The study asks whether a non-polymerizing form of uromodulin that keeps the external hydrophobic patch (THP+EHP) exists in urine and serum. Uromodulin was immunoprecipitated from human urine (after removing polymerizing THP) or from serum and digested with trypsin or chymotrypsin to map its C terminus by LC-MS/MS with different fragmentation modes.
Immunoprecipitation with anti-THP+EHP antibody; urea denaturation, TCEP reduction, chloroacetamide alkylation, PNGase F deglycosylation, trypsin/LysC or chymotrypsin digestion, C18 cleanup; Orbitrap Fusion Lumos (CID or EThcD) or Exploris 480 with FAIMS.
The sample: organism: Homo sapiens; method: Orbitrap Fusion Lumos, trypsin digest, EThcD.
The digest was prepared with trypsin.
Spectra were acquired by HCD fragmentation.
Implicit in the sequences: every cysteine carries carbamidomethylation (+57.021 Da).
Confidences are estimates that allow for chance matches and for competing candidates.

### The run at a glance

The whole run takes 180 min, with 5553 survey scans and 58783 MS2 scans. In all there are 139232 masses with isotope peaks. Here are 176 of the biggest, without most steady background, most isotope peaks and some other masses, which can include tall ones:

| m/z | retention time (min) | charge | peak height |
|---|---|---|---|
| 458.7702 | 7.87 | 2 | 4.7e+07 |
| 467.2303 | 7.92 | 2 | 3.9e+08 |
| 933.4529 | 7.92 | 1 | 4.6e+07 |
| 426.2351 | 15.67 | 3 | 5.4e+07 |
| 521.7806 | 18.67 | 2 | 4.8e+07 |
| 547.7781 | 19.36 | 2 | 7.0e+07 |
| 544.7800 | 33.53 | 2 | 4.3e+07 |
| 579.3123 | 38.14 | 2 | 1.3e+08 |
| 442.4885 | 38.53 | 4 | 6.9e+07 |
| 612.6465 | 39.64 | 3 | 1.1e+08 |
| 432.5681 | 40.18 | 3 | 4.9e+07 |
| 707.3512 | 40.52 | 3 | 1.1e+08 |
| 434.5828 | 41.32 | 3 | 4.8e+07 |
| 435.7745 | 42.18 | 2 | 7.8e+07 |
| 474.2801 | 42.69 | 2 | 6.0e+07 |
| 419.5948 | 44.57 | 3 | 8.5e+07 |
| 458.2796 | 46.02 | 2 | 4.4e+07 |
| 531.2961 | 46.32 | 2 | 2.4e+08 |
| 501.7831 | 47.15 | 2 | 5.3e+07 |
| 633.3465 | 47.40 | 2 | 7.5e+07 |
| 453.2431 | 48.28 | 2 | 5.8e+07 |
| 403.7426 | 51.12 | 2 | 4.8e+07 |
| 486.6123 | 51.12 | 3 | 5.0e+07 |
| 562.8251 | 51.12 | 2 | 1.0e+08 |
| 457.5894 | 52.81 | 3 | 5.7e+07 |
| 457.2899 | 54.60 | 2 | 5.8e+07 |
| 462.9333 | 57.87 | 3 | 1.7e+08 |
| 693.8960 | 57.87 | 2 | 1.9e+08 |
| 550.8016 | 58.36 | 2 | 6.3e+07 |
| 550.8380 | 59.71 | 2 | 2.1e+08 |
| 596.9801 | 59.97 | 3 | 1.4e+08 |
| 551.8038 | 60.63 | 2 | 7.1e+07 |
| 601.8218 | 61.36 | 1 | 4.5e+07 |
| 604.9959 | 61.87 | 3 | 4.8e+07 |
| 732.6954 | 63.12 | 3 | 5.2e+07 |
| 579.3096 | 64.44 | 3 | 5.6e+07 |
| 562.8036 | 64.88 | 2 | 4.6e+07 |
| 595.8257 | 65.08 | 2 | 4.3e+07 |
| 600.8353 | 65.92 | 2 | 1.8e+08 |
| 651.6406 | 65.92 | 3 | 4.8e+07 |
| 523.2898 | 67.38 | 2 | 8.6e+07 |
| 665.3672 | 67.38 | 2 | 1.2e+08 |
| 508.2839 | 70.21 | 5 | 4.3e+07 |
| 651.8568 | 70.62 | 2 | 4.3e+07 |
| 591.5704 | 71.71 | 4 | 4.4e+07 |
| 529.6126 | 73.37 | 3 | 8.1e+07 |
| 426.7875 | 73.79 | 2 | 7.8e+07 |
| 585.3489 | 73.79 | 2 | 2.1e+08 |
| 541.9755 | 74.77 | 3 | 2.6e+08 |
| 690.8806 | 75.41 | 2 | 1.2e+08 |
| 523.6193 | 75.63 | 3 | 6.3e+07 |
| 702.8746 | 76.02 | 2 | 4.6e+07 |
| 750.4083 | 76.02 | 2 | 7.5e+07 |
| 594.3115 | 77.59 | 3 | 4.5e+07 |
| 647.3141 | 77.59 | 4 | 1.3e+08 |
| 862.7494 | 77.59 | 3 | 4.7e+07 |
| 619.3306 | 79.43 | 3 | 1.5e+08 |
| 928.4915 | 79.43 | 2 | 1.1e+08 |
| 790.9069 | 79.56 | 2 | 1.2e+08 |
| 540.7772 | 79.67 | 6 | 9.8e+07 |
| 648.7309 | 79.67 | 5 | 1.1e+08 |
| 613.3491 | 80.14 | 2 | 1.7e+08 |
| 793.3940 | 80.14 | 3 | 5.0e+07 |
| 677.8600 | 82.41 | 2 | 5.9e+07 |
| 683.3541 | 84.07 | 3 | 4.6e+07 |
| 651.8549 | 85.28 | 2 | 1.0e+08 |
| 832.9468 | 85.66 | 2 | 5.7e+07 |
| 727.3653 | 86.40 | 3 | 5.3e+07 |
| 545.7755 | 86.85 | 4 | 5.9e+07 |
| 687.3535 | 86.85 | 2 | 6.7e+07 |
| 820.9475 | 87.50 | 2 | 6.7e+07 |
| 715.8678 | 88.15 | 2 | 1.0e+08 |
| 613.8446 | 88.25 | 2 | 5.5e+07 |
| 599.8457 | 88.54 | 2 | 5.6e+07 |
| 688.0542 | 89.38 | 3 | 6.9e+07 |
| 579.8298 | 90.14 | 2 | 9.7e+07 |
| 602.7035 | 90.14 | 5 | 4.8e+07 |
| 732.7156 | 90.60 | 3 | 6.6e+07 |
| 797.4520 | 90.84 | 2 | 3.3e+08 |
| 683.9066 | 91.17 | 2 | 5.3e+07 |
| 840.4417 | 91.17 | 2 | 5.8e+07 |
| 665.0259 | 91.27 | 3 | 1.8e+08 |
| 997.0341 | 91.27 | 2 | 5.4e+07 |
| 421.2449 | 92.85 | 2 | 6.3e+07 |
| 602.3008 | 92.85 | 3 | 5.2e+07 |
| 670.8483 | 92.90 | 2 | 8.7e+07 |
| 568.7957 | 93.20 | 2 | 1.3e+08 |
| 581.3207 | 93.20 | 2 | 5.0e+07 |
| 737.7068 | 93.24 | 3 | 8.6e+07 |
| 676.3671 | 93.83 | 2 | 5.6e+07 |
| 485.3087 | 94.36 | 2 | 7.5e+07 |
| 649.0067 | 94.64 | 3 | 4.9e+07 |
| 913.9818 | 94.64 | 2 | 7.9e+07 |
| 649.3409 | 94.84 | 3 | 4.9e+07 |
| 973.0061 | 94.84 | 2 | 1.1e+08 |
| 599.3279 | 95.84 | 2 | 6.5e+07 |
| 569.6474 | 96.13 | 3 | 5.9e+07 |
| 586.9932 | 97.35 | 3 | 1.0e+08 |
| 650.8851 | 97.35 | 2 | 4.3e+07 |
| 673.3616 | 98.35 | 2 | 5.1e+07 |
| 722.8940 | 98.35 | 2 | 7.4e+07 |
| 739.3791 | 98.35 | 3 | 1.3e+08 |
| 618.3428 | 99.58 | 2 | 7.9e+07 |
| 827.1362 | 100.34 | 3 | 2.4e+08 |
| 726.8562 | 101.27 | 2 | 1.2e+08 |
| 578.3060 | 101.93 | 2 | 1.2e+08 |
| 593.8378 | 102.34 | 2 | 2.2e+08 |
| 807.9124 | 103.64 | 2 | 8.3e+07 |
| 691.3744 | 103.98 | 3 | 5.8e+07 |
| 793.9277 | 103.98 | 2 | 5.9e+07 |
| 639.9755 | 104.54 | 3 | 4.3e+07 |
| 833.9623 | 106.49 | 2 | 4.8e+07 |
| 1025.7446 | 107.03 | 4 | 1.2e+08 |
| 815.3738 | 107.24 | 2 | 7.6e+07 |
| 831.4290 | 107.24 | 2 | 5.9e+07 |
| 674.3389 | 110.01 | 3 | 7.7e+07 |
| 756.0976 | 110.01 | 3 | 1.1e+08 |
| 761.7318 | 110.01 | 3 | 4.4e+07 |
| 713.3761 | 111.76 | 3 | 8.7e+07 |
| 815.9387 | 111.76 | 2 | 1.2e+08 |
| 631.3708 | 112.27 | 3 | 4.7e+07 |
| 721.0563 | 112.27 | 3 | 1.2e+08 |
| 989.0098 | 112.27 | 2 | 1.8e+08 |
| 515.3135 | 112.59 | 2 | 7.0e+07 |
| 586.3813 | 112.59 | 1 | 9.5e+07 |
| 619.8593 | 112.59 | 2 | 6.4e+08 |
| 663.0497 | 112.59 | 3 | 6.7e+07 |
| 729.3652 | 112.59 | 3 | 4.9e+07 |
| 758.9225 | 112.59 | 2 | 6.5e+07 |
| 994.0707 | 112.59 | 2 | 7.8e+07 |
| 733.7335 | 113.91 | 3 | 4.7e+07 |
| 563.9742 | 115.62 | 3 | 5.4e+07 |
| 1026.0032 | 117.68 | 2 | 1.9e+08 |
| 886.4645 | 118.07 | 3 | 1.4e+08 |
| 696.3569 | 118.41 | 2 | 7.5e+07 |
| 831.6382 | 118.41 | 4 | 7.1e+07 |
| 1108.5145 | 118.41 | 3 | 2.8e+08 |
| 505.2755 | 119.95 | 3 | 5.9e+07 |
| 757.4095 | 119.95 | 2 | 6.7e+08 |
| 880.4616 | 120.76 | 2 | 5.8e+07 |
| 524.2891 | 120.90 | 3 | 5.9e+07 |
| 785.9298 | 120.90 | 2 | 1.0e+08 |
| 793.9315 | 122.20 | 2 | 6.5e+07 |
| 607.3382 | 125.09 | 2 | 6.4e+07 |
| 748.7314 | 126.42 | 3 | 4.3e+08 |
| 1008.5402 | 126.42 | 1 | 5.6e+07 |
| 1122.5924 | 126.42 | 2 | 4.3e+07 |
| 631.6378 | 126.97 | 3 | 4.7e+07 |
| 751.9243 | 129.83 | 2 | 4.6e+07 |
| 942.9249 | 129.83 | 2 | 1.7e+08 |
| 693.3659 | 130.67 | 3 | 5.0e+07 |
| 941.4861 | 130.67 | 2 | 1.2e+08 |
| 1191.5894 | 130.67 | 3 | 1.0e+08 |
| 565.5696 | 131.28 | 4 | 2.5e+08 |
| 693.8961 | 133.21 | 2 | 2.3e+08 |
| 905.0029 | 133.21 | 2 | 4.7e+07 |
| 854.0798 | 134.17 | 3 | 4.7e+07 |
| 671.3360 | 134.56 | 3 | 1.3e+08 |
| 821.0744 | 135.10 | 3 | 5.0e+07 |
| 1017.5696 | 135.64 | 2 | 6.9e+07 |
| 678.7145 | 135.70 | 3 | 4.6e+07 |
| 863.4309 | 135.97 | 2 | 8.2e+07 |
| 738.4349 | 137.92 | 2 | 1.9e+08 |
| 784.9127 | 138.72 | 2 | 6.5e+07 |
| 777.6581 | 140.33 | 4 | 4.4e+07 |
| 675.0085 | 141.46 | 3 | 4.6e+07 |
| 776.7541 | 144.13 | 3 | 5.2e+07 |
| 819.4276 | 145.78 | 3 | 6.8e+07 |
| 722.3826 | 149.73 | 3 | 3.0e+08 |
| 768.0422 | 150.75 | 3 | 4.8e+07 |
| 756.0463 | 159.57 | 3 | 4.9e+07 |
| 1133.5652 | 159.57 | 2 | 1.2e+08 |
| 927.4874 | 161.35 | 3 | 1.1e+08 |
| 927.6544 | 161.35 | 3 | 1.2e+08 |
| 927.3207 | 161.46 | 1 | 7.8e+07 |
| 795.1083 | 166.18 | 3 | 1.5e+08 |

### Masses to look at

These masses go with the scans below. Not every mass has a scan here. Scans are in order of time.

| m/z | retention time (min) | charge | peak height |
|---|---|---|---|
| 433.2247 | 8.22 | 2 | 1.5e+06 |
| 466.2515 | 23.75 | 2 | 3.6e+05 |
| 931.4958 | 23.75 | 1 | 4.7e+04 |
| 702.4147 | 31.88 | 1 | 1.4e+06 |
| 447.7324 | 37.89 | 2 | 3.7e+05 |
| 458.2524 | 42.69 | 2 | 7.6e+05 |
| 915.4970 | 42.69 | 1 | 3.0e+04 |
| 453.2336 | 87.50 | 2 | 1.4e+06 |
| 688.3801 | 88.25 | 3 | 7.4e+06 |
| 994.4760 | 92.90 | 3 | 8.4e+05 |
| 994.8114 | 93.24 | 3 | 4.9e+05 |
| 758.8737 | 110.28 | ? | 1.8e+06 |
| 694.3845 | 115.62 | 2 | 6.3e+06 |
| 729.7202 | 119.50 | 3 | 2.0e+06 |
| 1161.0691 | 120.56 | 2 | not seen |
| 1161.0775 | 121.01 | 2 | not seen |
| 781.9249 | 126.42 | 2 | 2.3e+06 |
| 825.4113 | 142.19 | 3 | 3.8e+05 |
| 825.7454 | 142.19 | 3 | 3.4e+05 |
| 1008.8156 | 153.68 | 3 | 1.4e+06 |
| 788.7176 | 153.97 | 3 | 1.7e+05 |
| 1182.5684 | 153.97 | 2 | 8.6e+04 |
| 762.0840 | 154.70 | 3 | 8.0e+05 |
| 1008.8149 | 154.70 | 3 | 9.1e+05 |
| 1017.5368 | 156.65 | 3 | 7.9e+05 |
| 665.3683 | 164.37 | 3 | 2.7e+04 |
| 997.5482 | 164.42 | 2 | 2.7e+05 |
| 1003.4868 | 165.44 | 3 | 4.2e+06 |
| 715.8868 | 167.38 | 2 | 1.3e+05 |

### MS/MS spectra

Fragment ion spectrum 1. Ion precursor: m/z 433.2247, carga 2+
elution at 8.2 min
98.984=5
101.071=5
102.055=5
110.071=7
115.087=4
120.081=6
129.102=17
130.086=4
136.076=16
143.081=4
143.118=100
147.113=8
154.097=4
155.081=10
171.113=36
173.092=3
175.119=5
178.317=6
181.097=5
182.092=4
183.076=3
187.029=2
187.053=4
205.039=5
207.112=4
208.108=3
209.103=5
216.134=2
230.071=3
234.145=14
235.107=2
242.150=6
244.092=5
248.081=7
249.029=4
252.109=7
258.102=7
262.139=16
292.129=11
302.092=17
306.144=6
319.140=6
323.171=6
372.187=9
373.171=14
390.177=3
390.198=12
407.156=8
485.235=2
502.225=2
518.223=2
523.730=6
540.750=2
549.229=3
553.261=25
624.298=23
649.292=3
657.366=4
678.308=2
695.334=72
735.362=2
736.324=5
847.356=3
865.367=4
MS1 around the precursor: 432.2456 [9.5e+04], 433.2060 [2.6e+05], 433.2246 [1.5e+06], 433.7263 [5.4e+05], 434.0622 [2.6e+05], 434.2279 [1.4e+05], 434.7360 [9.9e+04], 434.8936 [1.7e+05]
Assigned peaks: 147.113 [y1], 262.139 [y2], 390.198 [y3], 553.261 [y4], 624.298 [y5], 695.334 [y6], 171.113 [b2], 242.150 [b3], 129.102 [y1-H2O], 130.086 [y1-NH3], 372.187 [y3-H2O], 373.171 [y3-NH3], 678.308 [y6-NH3], 143.118 [a2], 115.087 [internal AA-CO], 143.081 [internal AA], 207.112 [internal AY-CO], 235.107 [internal AY], 244.092 [internal QD], 292.129 [internal YQ], 306.144 [internal AAY], 407.156 [internal YQD], 101.071 [immonium Q], 136.076 [immonium Y]
Candidate: AVAAYQDK
Assignment confidence: very high, 99%
Not ruled out: none

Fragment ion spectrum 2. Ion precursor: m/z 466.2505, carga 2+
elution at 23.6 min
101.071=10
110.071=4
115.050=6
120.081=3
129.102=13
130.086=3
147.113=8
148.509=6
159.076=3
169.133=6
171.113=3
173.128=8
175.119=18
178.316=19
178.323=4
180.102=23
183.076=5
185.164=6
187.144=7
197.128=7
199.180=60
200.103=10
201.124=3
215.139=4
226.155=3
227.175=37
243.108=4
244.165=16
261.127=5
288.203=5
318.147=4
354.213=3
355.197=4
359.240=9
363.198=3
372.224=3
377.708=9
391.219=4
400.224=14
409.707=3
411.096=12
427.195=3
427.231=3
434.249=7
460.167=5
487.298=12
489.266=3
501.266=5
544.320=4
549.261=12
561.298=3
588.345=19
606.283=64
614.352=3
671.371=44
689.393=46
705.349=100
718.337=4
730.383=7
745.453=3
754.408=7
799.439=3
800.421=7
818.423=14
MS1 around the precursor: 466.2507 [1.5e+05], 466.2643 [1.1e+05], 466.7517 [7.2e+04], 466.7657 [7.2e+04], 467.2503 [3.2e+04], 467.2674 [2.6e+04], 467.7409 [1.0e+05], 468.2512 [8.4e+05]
Assigned peaks: 147.113 [y1], 244.165 [y2], 372.224 [y3], 501.266 [y4], 614.352 [y5], 671.371 [y6], 409.707 [y7^2+], 261.127 [b2], 318.147 [b3], 129.102 [y1-H2O], 130.086 [y1-NH3], 226.155 [y2-H2O], 354.213 [y3-H2O], 355.197 [y3-NH3], 754.408 [y7-CH4SO], 377.708 [y7-CH4SO^2+], 197.128 [b2-CH4SO], 434.249 [parent-CH4SO^2+], 101.071 [immonium Q]
Candidate: LM[Oxidation]GLEQPK
Assignment confidence: high, 90%
Not ruled out: none

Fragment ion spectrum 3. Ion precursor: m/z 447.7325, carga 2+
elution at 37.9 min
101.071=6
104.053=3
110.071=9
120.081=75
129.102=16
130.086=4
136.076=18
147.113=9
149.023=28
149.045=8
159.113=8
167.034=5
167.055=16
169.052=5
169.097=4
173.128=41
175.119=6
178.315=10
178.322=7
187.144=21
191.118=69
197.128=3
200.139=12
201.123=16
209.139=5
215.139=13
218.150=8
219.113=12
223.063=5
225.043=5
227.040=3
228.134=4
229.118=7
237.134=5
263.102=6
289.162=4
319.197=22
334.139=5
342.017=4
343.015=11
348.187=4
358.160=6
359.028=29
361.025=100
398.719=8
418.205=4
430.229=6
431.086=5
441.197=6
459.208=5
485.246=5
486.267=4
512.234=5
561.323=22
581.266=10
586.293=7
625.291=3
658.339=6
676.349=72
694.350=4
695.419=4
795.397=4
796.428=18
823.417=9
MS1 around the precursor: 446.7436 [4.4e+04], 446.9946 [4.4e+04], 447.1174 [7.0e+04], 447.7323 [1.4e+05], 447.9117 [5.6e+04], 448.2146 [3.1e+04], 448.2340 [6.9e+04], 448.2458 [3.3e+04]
Assigned peaks: 147.113 [y1], 218.150 [y2], 319.197 [y3], 561.323 [y5], 676.349 [y6], 823.417 [y7], 219.113 [b2], 334.139 [b3], 129.102 [y1-H2O], 130.086 [y1-NH3], 200.139 [y2-H2O], 201.123 [y2-NH3], 430.229 [y4-H2O], 658.339 [y6-H2O], 191.118 [a2], 358.160 [internal DLE], 459.208 [internal DLET], 120.081 [immonium F]
Candidate: AFDLETAK
Assignment confidence: high, 85%
Not ruled out: AFDIETAK, very low, 15%

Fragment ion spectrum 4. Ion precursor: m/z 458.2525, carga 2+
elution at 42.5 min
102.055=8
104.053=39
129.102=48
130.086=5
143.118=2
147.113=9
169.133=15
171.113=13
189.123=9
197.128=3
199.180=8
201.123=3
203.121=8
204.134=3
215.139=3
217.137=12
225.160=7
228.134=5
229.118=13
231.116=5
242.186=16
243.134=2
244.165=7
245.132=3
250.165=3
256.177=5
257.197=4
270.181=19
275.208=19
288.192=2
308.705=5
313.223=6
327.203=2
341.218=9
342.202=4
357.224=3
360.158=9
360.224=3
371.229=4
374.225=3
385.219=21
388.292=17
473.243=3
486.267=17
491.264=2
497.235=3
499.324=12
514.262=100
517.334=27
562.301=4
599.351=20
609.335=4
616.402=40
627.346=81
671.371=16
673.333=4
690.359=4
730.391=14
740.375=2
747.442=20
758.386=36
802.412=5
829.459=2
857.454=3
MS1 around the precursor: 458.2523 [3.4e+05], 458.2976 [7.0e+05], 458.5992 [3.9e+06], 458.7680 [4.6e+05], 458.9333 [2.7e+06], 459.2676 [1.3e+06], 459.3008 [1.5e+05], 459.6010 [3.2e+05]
Relative to scan 2, the neutral mass is about 16.00 Da lighter. Shared peaks include scan 2's y1, y2 and y6. Moved by the same mass: scan 2's b2 to 245.132.
Assigned peaks: 147.113 [y1], 244.165 [y2], 671.371 [y6], 802.412 [y7], 245.132 [b2], 129.102 [y1-H2O], 130.086 [y1-NH3], 217.137 [a2], 102.055 [immonium E], 104.053 [immonium M]
Candidate: LMGLEQPK
Assignment confidence: high, 90%
Not ruled out: none
Likely also present: RVEELMVELKK/3 at m/z 458.60, with 256.177 [b2], 275.208 [y2], 385.219 [b3], 388.292 [y3], 514.262 [b4], 517.334 [y4], 616.402 [y5], 627.346 [b5], 747.442 [y6], 758.386 [b6], 857.454 [b7]

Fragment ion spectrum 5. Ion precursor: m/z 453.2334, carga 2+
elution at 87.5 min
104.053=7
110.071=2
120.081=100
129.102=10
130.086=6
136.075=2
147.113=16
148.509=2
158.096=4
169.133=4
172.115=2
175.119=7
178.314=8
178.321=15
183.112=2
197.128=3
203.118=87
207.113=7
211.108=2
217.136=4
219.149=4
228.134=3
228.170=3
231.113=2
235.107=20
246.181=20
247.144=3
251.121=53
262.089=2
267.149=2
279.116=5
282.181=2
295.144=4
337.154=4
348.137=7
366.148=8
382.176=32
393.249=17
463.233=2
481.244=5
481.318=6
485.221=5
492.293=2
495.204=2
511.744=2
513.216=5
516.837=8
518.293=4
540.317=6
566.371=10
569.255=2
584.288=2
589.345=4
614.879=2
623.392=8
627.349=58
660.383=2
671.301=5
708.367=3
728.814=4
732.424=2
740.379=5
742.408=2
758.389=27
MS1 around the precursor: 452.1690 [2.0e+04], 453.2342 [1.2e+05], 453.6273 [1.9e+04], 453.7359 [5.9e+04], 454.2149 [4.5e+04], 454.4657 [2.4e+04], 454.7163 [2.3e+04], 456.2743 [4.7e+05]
Assigned peaks: 147.113 [y1], 246.181 [y2], 393.249 [y3], 540.317 [y4], 627.349 [y5], 758.389 [y6], 279.116 [b2], 366.148 [b3], 513.216 [b4], 129.102 [y1-H2O], 130.086 [y1-NH3], 228.170 [y2-H2O], 740.379 [y6-H2O], 348.137 [b3-H2O], 495.204 [b4-H2O], 251.121 [a2], 485.221 [a4], 207.113 [internal SF-CO], 219.149 [internal FV-CO], 235.107 [internal SF], 247.144 [internal FV], 267.149 [internal FF-CO], 295.144 [internal FF], 382.176 [internal SFF], 481.244 [internal SFFV], 104.053 [immonium M], 120.081 [immonium F]
Candidate: FMSFFVK
Assignment confidence: very high, 99%
Not ruled out: none

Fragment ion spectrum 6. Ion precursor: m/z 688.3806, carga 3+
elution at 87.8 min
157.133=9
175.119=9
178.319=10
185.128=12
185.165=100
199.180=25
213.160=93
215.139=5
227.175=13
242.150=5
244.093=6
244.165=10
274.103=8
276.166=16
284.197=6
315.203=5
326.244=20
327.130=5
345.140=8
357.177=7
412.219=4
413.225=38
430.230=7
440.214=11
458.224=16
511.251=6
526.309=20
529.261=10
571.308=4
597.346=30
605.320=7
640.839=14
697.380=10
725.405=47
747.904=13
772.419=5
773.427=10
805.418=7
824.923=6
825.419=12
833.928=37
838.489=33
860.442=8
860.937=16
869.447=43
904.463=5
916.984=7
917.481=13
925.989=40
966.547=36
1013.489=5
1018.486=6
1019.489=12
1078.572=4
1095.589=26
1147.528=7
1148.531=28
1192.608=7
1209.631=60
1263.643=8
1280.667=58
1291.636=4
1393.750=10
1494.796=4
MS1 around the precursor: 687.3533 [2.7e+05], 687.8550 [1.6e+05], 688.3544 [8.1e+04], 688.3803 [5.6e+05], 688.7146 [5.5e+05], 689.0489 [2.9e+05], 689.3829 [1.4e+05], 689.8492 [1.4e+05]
Assigned peaks: 175.119 [y1], 276.166 [y2], 413.225 [y3], 526.309 [y4], 597.346 [y5], 725.405 [y6], 838.489 [y7], 966.547 [y8], 1095.589 [y9], 1209.631 [y10], 605.320 [y10^2+], 1280.667 [y11], 640.839 [y11^2+], 1393.750 [y12], 697.380 [y12^2+], 1494.796 [y13], 747.904 [y13^2+], 805.418 [y14^2+], 833.928 [y15^2+], 869.447 [y16^2+], 925.989 [y17^2+], 213.160 [b2], 326.244 [b3], 1078.572 [y9-NH3], 1192.608 [y10-NH3], 1263.643 [y11-NH3], 824.923 [y15-H2O^2+], 825.419 [y15-NH3^2+], 860.442 [y16-H2O^2+], 860.937 [y16-NH3^2+], 916.984 [y17-H2O^2+], 917.481 [y17-NH3^2+], 185.165 [a2], 157.133 [internal IA-CO], 185.128 [internal IA], 215.139 [internal TL], 242.150 [internal QI], 244.093 [internal NE], 274.103 [internal GDT], 284.197 [internal VIA], 345.140 [internal AGDT], 357.177 [internal IAGD]
Candidate: IVIAGDTLANEQIQALHTR
Assignment confidence: very high, 99%
Not ruled out: none
Likely also present: LLEDMTNELAPK/2 at m/z 687.35, with 227.175 [b2], 244.165 [y2], 315.203 [y3], 772.419 [y7], 1018.486 [y9], 1147.528 [y10]

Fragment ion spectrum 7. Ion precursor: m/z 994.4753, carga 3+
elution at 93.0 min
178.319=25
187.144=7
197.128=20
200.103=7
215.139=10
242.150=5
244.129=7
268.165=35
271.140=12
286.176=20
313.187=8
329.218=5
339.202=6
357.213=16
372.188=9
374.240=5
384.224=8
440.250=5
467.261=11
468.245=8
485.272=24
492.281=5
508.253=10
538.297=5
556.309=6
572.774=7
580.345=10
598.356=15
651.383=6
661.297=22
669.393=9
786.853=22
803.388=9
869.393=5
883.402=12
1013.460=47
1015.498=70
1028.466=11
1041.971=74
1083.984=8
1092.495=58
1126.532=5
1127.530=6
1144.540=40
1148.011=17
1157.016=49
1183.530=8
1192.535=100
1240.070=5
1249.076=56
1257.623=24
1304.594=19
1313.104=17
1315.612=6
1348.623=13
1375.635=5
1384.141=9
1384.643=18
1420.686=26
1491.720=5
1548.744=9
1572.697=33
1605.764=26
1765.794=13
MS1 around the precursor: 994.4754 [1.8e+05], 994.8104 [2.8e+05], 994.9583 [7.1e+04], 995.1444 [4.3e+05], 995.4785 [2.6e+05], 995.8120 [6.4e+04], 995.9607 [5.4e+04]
Assigned peaks: 661.297 [y6], 1015.498 [y9], 508.253 [y9^2+], 1144.540 [y10], 572.774 [y10^2+], 1257.623 [y11], 1420.686 [y12], 1491.720 [y13], 1548.744 [y14], 1605.764 [y15], 803.388 [y15^2+], 1765.794 [y16], 883.402 [y16^2+], 1013.460 [y18^2+], 1041.971 [y19^2+], 1092.495 [y20^2+], 1157.016 [y21^2+], 1192.535 [y22^2+], 1249.076 [y23^2+], 1313.104 [y24^2+], 1348.623 [y25^2+], 1384.141 [y26^2+], 215.139 [b2], 286.176 [b3], 357.213 [b4], 485.272 [b5], 598.356 [b6], 669.393 [b7], 244.129 [y2-H2O], 1126.532 [y10-H2O], 1083.984 [y20-NH3^2+], 1148.011 [y21-H2O^2+], 1183.530 [y22-H2O^2+], 1240.070 [y23-H2O^2+], 1304.594 [y24-NH3^2+], 1375.635 [y26-NH3^2+], 197.128 [b2-H2O], 268.165 [b3-H2O], 339.202 [b4-H2O], 467.261 [b5-H2O], 468.245 [b5-NH3], 580.345 [b6-H2O], 651.383 [b7-H2O], 187.144 [a2], 329.218 [a4], 200.103 [internal AQ], 242.150 [internal QL], 271.140 [internal AAQ], 313.187 [internal AQL], 372.188 [internal TAAQ], 384.224 [internal AAQL], 1127.530 [y10-H2O isotope], 1384.643 [y26^2+ isotope]
Candidate: LTAAQLAETGPYCGGAYIEPTRPGMNDK
Assignment confidence: very high, 99%
Not ruled out: none

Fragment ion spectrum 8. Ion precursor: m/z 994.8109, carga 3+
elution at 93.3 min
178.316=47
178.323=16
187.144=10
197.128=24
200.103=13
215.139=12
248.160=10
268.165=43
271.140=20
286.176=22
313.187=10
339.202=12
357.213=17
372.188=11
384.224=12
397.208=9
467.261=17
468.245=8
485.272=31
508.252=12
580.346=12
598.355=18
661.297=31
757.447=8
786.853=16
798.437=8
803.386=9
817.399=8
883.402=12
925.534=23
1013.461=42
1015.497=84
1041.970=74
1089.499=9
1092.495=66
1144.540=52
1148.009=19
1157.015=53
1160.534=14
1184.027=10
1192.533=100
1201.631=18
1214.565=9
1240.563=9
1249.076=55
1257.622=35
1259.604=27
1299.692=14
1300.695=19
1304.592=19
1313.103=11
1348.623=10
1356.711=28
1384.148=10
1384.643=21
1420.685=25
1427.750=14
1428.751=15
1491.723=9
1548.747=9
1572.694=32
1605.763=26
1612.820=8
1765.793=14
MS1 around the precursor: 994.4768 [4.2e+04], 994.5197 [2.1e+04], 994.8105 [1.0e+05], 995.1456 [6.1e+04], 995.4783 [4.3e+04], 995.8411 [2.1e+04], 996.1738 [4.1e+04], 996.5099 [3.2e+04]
Assigned peaks: 661.297 [y6], 817.399 [y7], 1015.497 [y9], 508.252 [y9^2+], 1144.540 [y10], 1257.622 [y11], 1420.685 [y12], 1491.723 [y13], 1548.747 [y14], 1605.763 [y15], 803.386 [y15^2+], 1765.793 [y16], 883.402 [y16^2+], 1013.461 [y18^2+], 1041.970 [y19^2+], 1092.495 [y20^2+], 1157.015 [y21^2+], 1192.533 [y22^2+], 1249.076 [y23^2+], 1313.103 [y24^2+], 1348.623 [y25^2+], 1384.148 [y26^2+], 215.139 [b2], 286.176 [b3], 357.213 [b4], 485.272 [b5], 598.355 [b6], 798.437 [b8], 1148.009 [y21-H2O^2+], 1184.027 [y22-NH3^2+], 1240.563 [y23-NH3^2+], 1304.592 [y24-NH3^2+], 197.128 [b2-H2O], 268.165 [b3-H2O], 339.202 [b4-H2O], 467.261 [b5-H2O], 468.245 [b5-NH3], 580.346 [b6-H2O], 187.144 [a2], 200.103 [internal AQ], 271.140 [internal AAQ], 313.187 [internal AQL], 372.188 [internal TAAQ], 384.224 [internal AAQL], 1384.643 [y26^2+ isotope]
Candidate: LTAAQLAETGPYCGGAYIEPTRPGMNDK picked at isotope +1
Assignment confidence: very high, 99%
Not ruled out: none

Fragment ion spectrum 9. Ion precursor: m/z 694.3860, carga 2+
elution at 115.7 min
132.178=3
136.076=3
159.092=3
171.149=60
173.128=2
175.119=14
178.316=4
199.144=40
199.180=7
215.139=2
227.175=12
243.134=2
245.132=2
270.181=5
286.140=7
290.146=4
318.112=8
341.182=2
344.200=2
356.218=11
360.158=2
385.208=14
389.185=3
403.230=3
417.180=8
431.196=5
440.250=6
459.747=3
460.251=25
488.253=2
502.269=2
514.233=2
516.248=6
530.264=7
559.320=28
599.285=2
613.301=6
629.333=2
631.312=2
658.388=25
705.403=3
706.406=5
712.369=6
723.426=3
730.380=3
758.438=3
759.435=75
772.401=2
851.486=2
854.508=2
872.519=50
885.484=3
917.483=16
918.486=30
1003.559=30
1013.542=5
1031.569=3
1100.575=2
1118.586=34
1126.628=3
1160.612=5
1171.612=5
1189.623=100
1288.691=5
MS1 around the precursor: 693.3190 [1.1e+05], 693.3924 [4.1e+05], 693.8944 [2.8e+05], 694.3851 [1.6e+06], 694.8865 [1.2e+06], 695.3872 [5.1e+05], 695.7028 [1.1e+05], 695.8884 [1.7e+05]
Assigned peaks: 175.119 [y1], 290.146 [y2], 403.230 [y3], 460.251 [y4], 559.320 [y5], 658.388 [y6], 759.435 [y7], 872.519 [y8], 1003.559 [y9], 1118.586 [y10], 1189.623 [y11], 1288.691 [y12], 199.144 [b2], 270.181 [b3], 385.208 [b4], 516.248 [b5], 629.333 [b6], 730.380 [b7], 854.508 [y8-H2O], 1100.575 [y10-H2O], 1171.612 [y11-H2O], 712.369 [b7-H2O], 171.149 [a2], 488.253 [a5], 215.139 [internal LT], 245.132 [internal ML], 286.140 [internal VAD], 318.112 [internal ADM], 360.158 [internal DML], 417.180 [internal VADM], 431.196 [internal ADML]
Candidate: VVADMLTVVGIDR
Assignment confidence: very high, 99%
Not ruled out: none

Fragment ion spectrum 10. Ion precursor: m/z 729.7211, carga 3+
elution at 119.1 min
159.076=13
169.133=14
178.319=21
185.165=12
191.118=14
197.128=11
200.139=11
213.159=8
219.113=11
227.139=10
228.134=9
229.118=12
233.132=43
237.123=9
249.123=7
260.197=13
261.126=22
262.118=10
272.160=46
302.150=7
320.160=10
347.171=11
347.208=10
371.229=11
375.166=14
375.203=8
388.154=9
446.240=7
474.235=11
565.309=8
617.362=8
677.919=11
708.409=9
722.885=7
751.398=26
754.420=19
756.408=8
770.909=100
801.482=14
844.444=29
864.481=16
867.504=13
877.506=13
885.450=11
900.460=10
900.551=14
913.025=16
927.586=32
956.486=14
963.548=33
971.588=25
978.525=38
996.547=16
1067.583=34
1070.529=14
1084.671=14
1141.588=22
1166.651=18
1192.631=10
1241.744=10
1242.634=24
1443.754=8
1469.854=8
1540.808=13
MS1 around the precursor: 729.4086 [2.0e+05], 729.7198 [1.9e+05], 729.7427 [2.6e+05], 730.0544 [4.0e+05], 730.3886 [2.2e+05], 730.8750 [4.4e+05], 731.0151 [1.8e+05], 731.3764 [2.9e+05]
Assigned peaks: 617.362 [y6], 754.420 [y7], 867.504 [y8], 996.547 [y9], 1067.583 [y10], 1166.651 [y11], 1443.754 [y14], 1540.808 [y15], 770.909 [y15^2+], 844.444 [y16^2+], 159.076 [b2], 272.160 [b3], 371.229 [b4], 200.139 [y2-H2O], 302.150 [internal FPG], 320.160 [internal GYV], 375.166 [internal PGGY], 474.235 [internal PGGYV]
Candidate: SALVEFPGGYVAEIHQLSAAK
Assignment confidence: very high, 99%
Not ruled out: none

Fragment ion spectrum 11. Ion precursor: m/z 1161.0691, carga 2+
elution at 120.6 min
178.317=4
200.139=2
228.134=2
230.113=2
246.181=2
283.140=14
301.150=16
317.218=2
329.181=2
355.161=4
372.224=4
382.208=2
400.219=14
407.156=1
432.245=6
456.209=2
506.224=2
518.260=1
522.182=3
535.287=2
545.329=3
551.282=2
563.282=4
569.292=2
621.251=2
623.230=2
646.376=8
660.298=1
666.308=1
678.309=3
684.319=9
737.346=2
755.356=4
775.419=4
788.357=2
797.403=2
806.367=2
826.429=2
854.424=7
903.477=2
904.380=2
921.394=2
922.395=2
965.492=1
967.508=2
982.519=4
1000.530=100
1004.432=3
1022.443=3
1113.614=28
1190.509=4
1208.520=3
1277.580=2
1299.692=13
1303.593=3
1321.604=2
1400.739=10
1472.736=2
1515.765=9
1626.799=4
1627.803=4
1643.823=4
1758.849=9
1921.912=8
Assigned peaks: 246.181 [y2], 317.218 [y3], 432.245 [y4], 545.329 [y5], 646.376 [y6], 775.419 [y7], 903.477 [y8], 1000.530 [y9], 1113.614 [y10], 1299.692 [y11], 1400.739 [y12], 1515.765 [y13], 1643.823 [y14], 1758.849 [y15], 1921.912 [y16], 301.150 [b3], 400.219 [b4], 563.282 [b5], 678.309 [b6], 806.367 [b7], 921.394 [b8], 1022.443 [b9], 1208.520 [b10], 1321.604 [b11], 982.519 [y9-H2O], 1626.799 [y14-NH3], 283.140 [b3-H2O], 382.208 [b4-H2O], 660.298 [b6-H2O], 788.357 [b7-H2O], 1004.432 [b9-H2O], 1190.509 [b10-H2O], 1303.593 [b11-H2O], 372.224 [a4], 535.287 [a5], 200.139 [internal QV-CO], 228.134 [internal QV], 230.113 [internal TQ], 329.181 [internal TQV], 355.161 [internal PQE], 407.156 [internal YDQ], 456.209 [internal PQET], 506.224 [internal QVYD], 522.182 [internal YDQD], 569.292 [internal PQETL], 684.319 [internal PQETLD], 922.395 [b8 isotope], 1627.803 [y14-NH3 isotope]
Candidate: ATQVYDQDTWLPQETLDAVK
Assignment confidence: very high, 99%
Not ruled out: none

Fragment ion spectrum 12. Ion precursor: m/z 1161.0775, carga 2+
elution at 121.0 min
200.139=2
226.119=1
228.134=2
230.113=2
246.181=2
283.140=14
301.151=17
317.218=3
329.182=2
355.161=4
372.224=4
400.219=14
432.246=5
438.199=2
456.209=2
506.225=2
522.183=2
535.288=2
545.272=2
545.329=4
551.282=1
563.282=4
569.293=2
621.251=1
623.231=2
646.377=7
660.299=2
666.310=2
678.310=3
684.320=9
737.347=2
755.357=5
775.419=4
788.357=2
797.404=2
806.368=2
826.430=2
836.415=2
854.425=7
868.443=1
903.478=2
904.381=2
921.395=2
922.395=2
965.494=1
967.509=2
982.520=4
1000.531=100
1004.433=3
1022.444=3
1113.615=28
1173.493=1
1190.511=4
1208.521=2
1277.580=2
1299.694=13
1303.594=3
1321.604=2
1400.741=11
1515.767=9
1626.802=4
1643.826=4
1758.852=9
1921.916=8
Same precursor as scan 11 and at about the same time. Recurring here: scan 11's y9, y10, y11, y12, y13, y14, y15 and y16.
Assigned peaks: 246.181 [y2], 317.218 [y3], 432.246 [y4], 545.329 [y5], 646.377 [y6], 775.419 [y7], 903.478 [y8], 1000.531 [y9], 1113.615 [y10], 1299.694 [y11], 1400.741 [y12], 1515.767 [y13], 1643.826 [y14], 1758.852 [y15], 1921.916 [y16], 301.151 [b3], 400.219 [b4], 563.282 [b5], 678.310 [b6], 806.368 [b7], 921.395 [b8], 1022.444 [b9], 1208.521 [b10], 1321.604 [b11], 982.520 [y9-H2O], 1626.802 [y14-NH3], 283.140 [b3-H2O], 545.272 [b5-H2O], 660.299 [b6-H2O], 788.357 [b7-H2O], 1004.433 [b9-H2O], 1190.511 [b10-H2O], 1303.594 [b11-H2O], 372.224 [a4], 535.288 [a5], 200.139 [internal QV-CO], 226.119 [internal PQ], 228.134 [internal QV], 230.113 [internal TQ], 329.182 [internal TQV], 355.161 [internal PQE], 456.209 [internal PQET], 506.225 [internal QVYD], 522.183 [internal YDQD], 569.293 [internal PQETL], 684.320 [internal PQETLD], 922.395 [b8 isotope]
Candidate: ATQVYDQDTWLPQETLDAVK
Assignment confidence: high, 90%
Not ruled out: none

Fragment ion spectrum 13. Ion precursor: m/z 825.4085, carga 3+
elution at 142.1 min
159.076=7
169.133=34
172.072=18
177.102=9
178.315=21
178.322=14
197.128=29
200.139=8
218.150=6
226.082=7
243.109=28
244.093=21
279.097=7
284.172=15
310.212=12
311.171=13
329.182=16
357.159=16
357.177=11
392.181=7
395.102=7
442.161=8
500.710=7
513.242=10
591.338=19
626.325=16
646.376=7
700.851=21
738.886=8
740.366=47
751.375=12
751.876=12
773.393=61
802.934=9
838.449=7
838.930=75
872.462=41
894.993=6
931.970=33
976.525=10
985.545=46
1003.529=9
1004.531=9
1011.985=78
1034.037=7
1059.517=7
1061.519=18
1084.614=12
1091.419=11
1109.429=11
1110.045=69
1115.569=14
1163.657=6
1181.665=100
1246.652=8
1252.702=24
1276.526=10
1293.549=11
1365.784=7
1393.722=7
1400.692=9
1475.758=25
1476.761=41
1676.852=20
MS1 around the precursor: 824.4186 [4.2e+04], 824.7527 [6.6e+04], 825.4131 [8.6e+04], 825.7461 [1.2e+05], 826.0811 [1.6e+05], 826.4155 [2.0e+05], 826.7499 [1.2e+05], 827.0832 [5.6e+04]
Assigned peaks: 284.172 [y2], 513.242 [y4], 626.325 [y5], 773.393 [y6], 872.462 [y7], 985.545 [y8], 1084.614 [y9], 1181.665 [y10], 591.338 [y10^2+], 1252.702 [y11], 1365.784 [y12], 1059.517 [y18^2+], 244.093 [b3], 357.177 [b4], 1109.429 [b10], 1293.549 [b12], 1163.657 [y10-H2O], 226.082 [b3-H2O], 1091.419 [b10-H2O], 1276.526 [b12-NH3], 159.076 [a2], 329.182 [a4], 310.212 [internal PVL]
Candidate: ADGLYNNNCSLAPVLVFLNDHK
Assignment confidence: very high, 99%
Not ruled out: none
Likely also present: NGAYDYIAKPFDIDELDITVAK/3 at m/z 824.42, with 172.072 [b2], 218.150 [y2], 243.109 [b3], 646.376 [y6], 1003.529 [y9], 1475.758 [y13]

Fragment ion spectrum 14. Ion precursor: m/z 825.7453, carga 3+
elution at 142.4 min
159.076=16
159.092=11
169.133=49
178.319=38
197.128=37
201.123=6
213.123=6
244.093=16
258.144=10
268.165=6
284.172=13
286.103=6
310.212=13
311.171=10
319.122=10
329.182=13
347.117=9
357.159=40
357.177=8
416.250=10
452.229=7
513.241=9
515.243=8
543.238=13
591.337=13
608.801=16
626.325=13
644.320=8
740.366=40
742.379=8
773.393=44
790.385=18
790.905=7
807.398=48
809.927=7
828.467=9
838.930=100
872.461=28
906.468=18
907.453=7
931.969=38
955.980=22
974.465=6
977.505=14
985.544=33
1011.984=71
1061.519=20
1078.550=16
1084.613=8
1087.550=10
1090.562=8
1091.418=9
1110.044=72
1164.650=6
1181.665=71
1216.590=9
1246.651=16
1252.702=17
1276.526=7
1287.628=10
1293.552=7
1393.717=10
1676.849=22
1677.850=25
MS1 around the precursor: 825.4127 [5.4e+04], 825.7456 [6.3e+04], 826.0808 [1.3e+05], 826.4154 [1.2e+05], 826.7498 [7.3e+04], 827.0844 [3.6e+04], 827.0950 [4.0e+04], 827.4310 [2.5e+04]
Assigned peaks: 284.172 [y2], 513.241 [y4], 626.325 [y5], 773.393 [y6], 872.461 [y7], 985.544 [y8], 1084.613 [y9], 1181.665 [y10], 591.337 [y10^2+], 1252.702 [y11], 244.093 [b3], 357.177 [b4], 1293.552 [b12], 1164.650 [y10-NH3], 1091.418 [b10-H2O], 1276.526 [b12-NH3], 159.076 [a2], 329.182 [a4], 268.165 [internal APV], 310.212 [internal PVL]
Candidate: ADGLYNNNCSLAPVLVFLNDHK picked at isotope +1
Assignment confidence: very high, 99%
Not ruled out: none

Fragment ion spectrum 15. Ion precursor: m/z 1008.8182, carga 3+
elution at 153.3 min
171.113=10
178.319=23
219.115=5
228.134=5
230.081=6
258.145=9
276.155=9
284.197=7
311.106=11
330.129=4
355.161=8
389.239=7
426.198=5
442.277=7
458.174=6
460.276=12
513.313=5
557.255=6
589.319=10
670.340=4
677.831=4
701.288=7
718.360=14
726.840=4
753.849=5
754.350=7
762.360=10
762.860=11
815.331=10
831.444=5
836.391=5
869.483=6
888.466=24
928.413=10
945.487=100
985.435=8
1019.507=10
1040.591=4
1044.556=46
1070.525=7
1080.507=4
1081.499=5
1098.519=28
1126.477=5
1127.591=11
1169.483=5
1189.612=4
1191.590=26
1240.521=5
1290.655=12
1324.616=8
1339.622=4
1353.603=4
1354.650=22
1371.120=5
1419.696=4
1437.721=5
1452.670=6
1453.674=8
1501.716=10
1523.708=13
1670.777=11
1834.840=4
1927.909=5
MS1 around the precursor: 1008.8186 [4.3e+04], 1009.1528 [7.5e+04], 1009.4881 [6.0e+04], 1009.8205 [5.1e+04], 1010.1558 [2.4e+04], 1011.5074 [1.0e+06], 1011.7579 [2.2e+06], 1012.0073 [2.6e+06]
Assigned peaks: 276.155 [y2], 389.239 [y3], 460.276 [y4], 589.319 [y5], 718.360 [y6], 831.444 [y7], 888.466 [y8], 945.487 [y9], 1044.556 [y10], 1191.590 [y11], 1354.650 [y12], 677.831 [y12^2+], 1501.716 [y13], 1371.120 [y24^2+], 171.113 [b2], 284.197 [b3], 985.435 [b9], 1098.519 [b10], 1324.616 [b12], 1452.670 [b13], 726.840 [b13^2+], 1523.708 [b14], 762.360 [b14^2+], 1670.777 [b15], 258.145 [y2-H2O], 1127.591 [y11-CH4SO], 1290.655 [y12-CH4SO], 1437.721 [y13-CH4SO], 1080.507 [b10-H2O], 1081.499 [b10-NH3], 753.849 [b14-NH3^2+], 1070.525 [a10], 228.134 [internal LN], 311.106 [internal YM[Oxidation]], 330.129 [internal EEA], 355.161 [internal PEQ], 426.198 [internal PEQA], 458.174 [internal FYM[Oxidation]], 754.350 [b14-NH3^2+ isotope], 762.860 [b14^2+ isotope], 1453.674 [b13 isotope]
Candidate: GILNGDYDHLPEQAFYM[Oxidation]VGGIEEAIEK
Assignment confidence: very high, 99%
Not ruled out: none

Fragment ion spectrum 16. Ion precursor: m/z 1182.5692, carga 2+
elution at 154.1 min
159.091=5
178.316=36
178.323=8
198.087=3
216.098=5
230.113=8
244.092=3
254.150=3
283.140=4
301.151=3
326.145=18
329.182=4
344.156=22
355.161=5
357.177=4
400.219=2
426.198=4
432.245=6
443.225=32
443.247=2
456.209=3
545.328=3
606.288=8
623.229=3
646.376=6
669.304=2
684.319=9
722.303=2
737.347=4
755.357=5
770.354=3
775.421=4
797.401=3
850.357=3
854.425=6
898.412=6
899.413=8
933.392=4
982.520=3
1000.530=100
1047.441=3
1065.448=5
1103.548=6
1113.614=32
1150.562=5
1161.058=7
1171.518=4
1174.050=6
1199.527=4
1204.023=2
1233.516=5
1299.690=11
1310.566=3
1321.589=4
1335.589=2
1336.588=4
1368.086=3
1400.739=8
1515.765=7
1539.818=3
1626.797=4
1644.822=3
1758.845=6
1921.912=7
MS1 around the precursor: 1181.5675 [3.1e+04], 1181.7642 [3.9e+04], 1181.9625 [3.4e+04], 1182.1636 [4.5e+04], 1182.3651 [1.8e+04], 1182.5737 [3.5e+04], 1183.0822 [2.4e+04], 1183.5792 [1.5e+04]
Against scan 12, the neutral mass is about 42.98 Da heavier. Shared peaks include that scan's y7, y9, y10, y11, y12, y13, y15 and y16. Moved by the same mass: that scan's b9 to 1065.448.
Assigned peaks: 432.245 [y4], 545.328 [y5], 646.376 [y6], 775.421 [y7], 1000.530 [y9], 1113.614 [y10], 1299.690 [y11], 1400.739 [y12], 1515.765 [y13], 1758.845 [y15], 1921.912 [y16], 216.098 [b2], 344.156 [b3], 443.225 [b4], 606.288 [b5], 1065.448 [b9], 982.520 [y9-H2O], 1626.797 [y14-NH3], 198.087 [b2-H2O], 326.145 [b3-H2O], 426.198 [b4-NH3], 1047.441 [b9-H2O], 1233.516 [b10-H2O], 1174.050 [parent-NH3^2+], 230.113 [internal TQ], 244.092 [internal DQ], 329.182 [internal TQV], 355.161 [internal PQE], 456.209 [internal PQET], 684.319 [internal PQETLD], 159.091 [immonium W]
Candidate: [Carbamyl]-ATQVYDQDTWLPQETLDAVK
Assignment confidence: high, 85%
Not ruled out: something unlisted, very low, 15%

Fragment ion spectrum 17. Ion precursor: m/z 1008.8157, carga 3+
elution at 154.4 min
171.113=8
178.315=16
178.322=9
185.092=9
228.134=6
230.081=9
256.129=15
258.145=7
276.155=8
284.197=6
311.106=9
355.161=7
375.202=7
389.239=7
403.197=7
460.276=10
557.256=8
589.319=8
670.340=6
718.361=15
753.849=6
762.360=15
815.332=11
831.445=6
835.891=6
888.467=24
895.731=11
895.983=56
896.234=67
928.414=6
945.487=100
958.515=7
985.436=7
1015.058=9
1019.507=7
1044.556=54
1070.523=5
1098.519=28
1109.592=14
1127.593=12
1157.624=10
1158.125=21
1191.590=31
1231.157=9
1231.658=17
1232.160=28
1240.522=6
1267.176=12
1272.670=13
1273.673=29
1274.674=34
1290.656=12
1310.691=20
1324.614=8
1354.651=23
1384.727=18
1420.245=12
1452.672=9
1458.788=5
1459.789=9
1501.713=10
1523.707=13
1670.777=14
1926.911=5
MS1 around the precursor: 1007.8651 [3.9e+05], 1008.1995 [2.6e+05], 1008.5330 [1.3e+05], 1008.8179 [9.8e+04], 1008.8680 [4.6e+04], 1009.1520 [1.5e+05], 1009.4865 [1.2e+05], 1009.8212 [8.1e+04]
The same precursor as scan 15. Shared peaks include that scan's y6, y7, y8, y9, y10, y11, y12 and y13.
Assigned peaks: 276.155 [y2], 389.239 [y3], 460.276 [y4], 589.319 [y5], 718.361 [y6], 831.445 [y7], 888.467 [y8], 945.487 [y9], 1044.556 [y10], 1191.590 [y11], 1354.651 [y12], 1501.713 [y13], 1926.911 [y17], 171.113 [b2], 284.197 [b3], 985.436 [b9], 1098.519 [b10], 1324.614 [b12], 1452.672 [b13], 1523.707 [b14], 762.360 [b14^2+], 1670.777 [b15], 835.891 [b15^2+], 258.145 [y2-H2O], 1127.593 [y11-CH4SO], 1290.656 [y12-CH4SO], 753.849 [b14-NH3^2+], 1070.523 [a10], 228.134 [internal LN], 311.106 [internal YM[Oxidation]], 355.161 [internal PEQ]
Candidate: GILNGDYDHLPEQAFYM[Oxidation]VGGIEEAIEK
Assignment confidence: very high, 99%
Not ruled out: none

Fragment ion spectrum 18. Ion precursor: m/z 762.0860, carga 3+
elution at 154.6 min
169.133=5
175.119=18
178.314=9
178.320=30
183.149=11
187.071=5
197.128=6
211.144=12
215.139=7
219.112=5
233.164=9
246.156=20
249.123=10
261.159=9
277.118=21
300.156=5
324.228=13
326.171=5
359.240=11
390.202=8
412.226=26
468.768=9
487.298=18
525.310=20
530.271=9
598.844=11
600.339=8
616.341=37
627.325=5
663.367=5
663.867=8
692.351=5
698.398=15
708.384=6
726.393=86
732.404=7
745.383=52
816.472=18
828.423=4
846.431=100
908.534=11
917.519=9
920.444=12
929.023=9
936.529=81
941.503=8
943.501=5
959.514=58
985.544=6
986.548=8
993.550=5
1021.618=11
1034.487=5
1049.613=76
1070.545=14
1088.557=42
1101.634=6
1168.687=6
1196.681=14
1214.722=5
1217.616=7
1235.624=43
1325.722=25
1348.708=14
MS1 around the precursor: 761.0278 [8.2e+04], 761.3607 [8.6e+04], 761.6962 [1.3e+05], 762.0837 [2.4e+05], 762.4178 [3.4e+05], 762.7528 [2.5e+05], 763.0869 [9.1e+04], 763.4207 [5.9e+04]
Assigned peaks: 175.119 [y1], 246.156 [y2], 359.240 [y3], 487.298 [y4], 616.341 [y5], 745.383 [y6], 846.431 [y7], 959.514 [y8], 1088.557 [y9], 1235.624 [y10], 1348.708 [y11], 530.271 [b4], 627.325 [b5], 726.393 [b6], 412.226 [b7^2+], 936.529 [b8], 468.768 [b8^2+], 1049.613 [b9], 525.310 [b9^2+], 1196.681 [b10], 598.844 [b10^2+], 1325.722 [b11], 663.367 [b11^2+], 828.423 [y7-H2O], 941.503 [y8-H2O], 1070.545 [y9-H2O], 1217.616 [y10-H2O], 708.384 [b6-H2O], 698.398 [a6], 908.534 [a8], 1021.618 [a9], 1168.687 [a10], 169.133 [internal PV-CO], 183.149 [internal PI-CO], 197.128 [internal PV], 211.144 [internal PI], 215.139 [internal LT], 233.164 [internal LF-CO], 249.123 [internal FE-CO], 261.159 [internal LF], 277.118 [internal FE], 324.228 [internal PIL], 326.171 [internal EPV], 390.202 [internal LFE], 600.339 [internal PILFE], 663.867 [b11^2+ isotope]
Candidate: RPFEPVPILFELTEEQIAR
Assignment confidence: very high, 99%
Not ruled out: none

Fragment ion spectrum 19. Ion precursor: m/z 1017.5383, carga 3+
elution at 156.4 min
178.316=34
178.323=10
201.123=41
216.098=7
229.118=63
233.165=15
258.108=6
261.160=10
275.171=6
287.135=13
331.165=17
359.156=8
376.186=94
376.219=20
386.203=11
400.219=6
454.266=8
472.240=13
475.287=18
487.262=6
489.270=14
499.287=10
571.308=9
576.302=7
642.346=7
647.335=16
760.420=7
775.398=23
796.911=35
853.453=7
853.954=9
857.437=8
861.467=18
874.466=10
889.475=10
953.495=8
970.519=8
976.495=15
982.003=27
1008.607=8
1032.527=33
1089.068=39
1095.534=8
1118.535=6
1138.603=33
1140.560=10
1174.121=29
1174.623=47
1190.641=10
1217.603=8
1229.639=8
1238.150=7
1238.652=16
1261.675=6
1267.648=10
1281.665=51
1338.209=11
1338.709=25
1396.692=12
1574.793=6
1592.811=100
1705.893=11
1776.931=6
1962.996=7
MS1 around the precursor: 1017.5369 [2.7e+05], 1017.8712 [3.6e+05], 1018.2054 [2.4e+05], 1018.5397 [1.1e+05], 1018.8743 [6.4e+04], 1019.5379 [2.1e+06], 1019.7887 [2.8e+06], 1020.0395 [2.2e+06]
Assigned peaks: 275.171 [y2], 376.219 [y3], 475.287 [y4], 647.335 [y6], 760.420 [y7], 861.467 [y8], 976.495 [y9], 1267.648 [y11], 1396.692 [y12], 1592.811 [y14], 796.911 [y14^2+], 1705.893 [y15], 853.453 [y15^2+], 1776.931 [y16], 953.495 [y17^2+], 1962.996 [y18], 982.003 [y18^2+], 1032.527 [y19^2+], 1089.068 [y20^2+], 1138.603 [y21^2+], 1174.121 [y22^2+], 1238.150 [y23^2+], 1281.665 [y24^2+], 229.118 [b2], 376.186 [b3], 489.270 [b4], 576.302 [b5], 775.398 [b7], 874.466 [b8], 1574.793 [y14-H2O], 1229.639 [y23-NH3^2+], 857.437 [b8-NH3], 970.519 [b9-NH3], 201.123 [a2], 216.098 [internal SQ], 233.165 [internal LF-CO], 258.108 [internal GEA], 261.160 [internal LF], 287.135 [internal SQA], 359.156 [internal TGEA], 386.203 [internal SQAV], 400.219 [internal ISQA], 454.266 [internal PVEK], 853.954 [y15^2+ isotope], 1174.623 [y22^2+ isotope], 1238.652 [y23^2+ isotope]
Candidate: DLFISQAVLTGEALPVEKYDTLGDVTQK
Assignment confidence: very high, 99%
Not ruled out: none

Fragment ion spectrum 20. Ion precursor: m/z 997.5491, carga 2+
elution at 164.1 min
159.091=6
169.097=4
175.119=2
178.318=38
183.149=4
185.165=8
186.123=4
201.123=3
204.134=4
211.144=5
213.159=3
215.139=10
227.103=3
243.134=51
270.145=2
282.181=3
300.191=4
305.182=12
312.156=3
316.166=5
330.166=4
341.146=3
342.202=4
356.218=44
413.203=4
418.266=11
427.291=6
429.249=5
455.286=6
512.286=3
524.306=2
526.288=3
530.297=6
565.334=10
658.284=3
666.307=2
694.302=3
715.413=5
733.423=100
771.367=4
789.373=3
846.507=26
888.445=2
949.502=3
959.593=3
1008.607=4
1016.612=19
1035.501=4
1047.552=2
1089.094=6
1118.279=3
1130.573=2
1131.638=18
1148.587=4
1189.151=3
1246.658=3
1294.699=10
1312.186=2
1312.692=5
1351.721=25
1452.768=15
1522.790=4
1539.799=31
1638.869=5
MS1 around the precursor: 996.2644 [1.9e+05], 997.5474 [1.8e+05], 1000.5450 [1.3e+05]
Assigned peaks: 204.134 [y2], 305.182 [y3], 418.266 [y4], 565.334 [y5], 733.423 [y7], 846.507 [y8], 959.593 [y9], 1016.612 [y10], 1131.638 [y11], 1294.699 [y12], 1351.721 [y13], 1452.768 [y14], 1539.799 [y15], 1638.869 [y16], 243.134 [b2], 356.218 [b3], 455.286 [b4], 1035.501 [b10], 1148.587 [b11], 186.123 [y2-H2O], 715.413 [y7-H2O], 524.306 [b5-H2O], 1130.573 [b11-H2O], 215.139 [a2], 427.291 [a4], 169.097 [internal PA], 183.149 [internal IP-CO], 185.165 [internal LV-CO], 211.144 [internal IP], 213.159 [internal LV], 282.181 [internal IPA], 300.191 [internal LVS], 316.166 [internal PAF], 342.202 [internal ELV], 429.249 [internal IPAF], 530.297 [internal PAFLT]
Candidate: LELVSTGYDGIIPAFLTGK
Assignment confidence: very high, 99%
Not ruled out: none

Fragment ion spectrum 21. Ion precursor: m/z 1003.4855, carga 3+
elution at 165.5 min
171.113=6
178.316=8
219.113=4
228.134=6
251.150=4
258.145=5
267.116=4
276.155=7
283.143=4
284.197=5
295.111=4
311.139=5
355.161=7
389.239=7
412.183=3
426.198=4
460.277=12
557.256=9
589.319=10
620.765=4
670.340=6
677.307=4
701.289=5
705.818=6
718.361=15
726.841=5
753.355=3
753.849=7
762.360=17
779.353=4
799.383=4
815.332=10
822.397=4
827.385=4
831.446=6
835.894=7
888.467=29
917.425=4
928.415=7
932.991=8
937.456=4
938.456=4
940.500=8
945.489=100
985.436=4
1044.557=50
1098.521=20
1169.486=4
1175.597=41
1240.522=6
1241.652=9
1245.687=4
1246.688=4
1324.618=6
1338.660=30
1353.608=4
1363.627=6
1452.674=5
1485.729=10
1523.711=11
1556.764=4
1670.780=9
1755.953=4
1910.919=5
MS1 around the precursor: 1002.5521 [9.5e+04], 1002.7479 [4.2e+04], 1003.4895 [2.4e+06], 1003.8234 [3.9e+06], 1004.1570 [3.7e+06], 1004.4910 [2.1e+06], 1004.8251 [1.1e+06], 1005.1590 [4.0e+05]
Against scan 17, this peptide measures about 15.99 Da lighter. Shared peaks include scan 17's y3, y4, y5, y6, y7, y8, y9 and y10. Moved by the same mass: that scan's y11 to 1175.597, y12 to 1338.660, y13 to 1485.729, y17 to 1910.919.
Assigned peaks: 276.155 [y2], 389.239 [y3], 460.277 [y4], 589.319 [y5], 718.361 [y6], 831.446 [y7], 888.467 [y8], 945.489 [y9], 1044.557 [y10], 1175.597 [y11], 1338.660 [y12], 1485.729 [y13], 1556.764 [y14], 1910.919 [y17], 171.113 [b2], 284.197 [b3], 985.436 [b9], 1098.521 [b10], 1324.618 [b12], 1452.674 [b13], 726.841 [b13^2+], 1523.711 [b14], 762.360 [b14^2+], 1670.780 [b15], 835.894 [b15^2+], 917.425 [b16^2+], 258.145 [y2-H2O], 753.355 [b14-H2O^2+], 753.849 [b14-NH3^2+], 827.385 [b15-NH3^2+], 219.113 [internal AF], 228.134 [internal LN], 251.150 [internal HL], 267.116 [internal YM-CO], 283.143 [internal FY-CO], 295.111 [internal YM], 311.139 [internal FY], 355.161 [internal PEQ], 426.198 [internal PEQA]
Candidate: GILNGDYDHLPEQAFYMVGGIEEAIEK
Assignment confidence: very high, 99%
Not ruled out: none

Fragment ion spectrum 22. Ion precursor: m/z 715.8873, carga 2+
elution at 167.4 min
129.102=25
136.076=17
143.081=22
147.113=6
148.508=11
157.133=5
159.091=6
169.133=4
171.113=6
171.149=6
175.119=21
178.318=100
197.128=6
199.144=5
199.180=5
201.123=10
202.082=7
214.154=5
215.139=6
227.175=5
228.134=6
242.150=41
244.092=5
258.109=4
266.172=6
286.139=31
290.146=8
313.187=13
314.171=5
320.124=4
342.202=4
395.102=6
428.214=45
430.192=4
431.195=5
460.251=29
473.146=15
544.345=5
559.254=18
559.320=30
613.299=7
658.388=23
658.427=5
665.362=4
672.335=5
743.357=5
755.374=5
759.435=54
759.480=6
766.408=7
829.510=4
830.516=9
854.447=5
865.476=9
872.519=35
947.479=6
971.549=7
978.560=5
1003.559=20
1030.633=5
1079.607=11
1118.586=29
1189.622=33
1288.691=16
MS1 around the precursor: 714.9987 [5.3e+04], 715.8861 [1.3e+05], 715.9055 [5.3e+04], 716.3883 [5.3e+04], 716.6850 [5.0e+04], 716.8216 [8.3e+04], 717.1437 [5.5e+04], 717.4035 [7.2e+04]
Against scan 9, the neutral mass is about 43.00 Da heavier. Recurring here: that scan's y5, y6, y7, y8, y9, y10, y11 and y12. Moved by the same mass: that scan's b2 to 242.150, b3 to 313.187, b4 to 428.214, b5 to 559.254, b6 to 672.335.
Assigned peaks: 175.119 [y1], 290.146 [y2], 460.251 [y4], 559.320 [y5], 658.388 [y6], 759.435 [y7], 872.519 [y8], 1003.559 [y9], 1118.586 [y10], 1189.622 [y11], 1288.691 [y12], 143.081 [b1], 242.150 [b2], 313.187 [b3], 428.214 [b4], 559.254 [b5], 672.335 [b6], 755.374 [b7-H2O], 854.447 [b8-H2O], 214.154 [a2], 171.113 [internal VA], 171.149 [internal VV-CO], 197.128 [internal LT-H2O], 199.144 [internal VV], 201.123 [internal TV], 215.139 [internal LT], 286.139 [internal VAD], 431.195 [internal ADML]
Candidate: [Carbamyl]-VVADMLTVVGIDR
Assignment confidence: high, 90%
Not ruled out: none

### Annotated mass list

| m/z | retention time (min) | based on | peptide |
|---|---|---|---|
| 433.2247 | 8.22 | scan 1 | AVAAYQDK |
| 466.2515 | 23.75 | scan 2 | LM[Oxidation]GLEQPK |
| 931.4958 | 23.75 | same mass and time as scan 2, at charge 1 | LM[Oxidation]GLEQPK |
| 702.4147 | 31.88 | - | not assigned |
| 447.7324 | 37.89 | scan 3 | AFDLETAK |
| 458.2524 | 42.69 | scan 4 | LMGLEQPK |
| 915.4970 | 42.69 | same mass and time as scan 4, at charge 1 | LMGLEQPK |
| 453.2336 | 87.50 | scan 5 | FMSFFVK |
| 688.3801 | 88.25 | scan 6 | IVIAGDTLANEQIQALHTR |
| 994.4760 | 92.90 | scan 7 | LTAAQLAETGPYCGGAYIEPTRPGMNDK |
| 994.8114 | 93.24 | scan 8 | LTAAQLAETGPYCGGAYIEPTRPGMNDK picked at isotope +1 |
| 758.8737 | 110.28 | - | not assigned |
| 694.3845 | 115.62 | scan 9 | VVADMLTVVGIDR |
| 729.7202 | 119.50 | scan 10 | SALVEFPGGYVAEIHQLSAAK |
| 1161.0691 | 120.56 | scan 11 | ATQVYDQDTWLPQETLDAVK |
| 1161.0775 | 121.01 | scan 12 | ATQVYDQDTWLPQETLDAVK |
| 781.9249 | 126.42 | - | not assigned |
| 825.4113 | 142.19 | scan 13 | ADGLYNNNCSLAPVLVFLNDHK |
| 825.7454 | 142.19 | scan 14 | ADGLYNNNCSLAPVLVFLNDHK picked at isotope +1 |
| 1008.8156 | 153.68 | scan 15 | GILNGDYDHLPEQAFYM[Oxidation]VGGIEEAIEK |
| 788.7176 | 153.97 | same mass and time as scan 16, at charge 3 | [Carbamyl]-ATQVYDQDTWLPQETLDAVK |
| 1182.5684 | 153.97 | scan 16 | [Carbamyl]-ATQVYDQDTWLPQETLDAVK |
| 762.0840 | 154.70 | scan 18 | RPFEPVPILFELTEEQIAR |
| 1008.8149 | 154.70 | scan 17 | GILNGDYDHLPEQAFYM[Oxidation]VGGIEEAIEK |
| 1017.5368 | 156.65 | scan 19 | DLFISQAVLTGEALPVEKYDTLGDVTQK |
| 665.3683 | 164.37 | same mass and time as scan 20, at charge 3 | LELVSTGYDGIIPAFLTGK |
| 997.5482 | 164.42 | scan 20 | LELVSTGYDGIIPAFLTGK |
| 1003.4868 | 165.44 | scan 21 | GILNGDYDHLPEQAFYMVGGIEEAIEK |
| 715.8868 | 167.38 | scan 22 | [Carbamyl]-VVADMLTVVGIDR |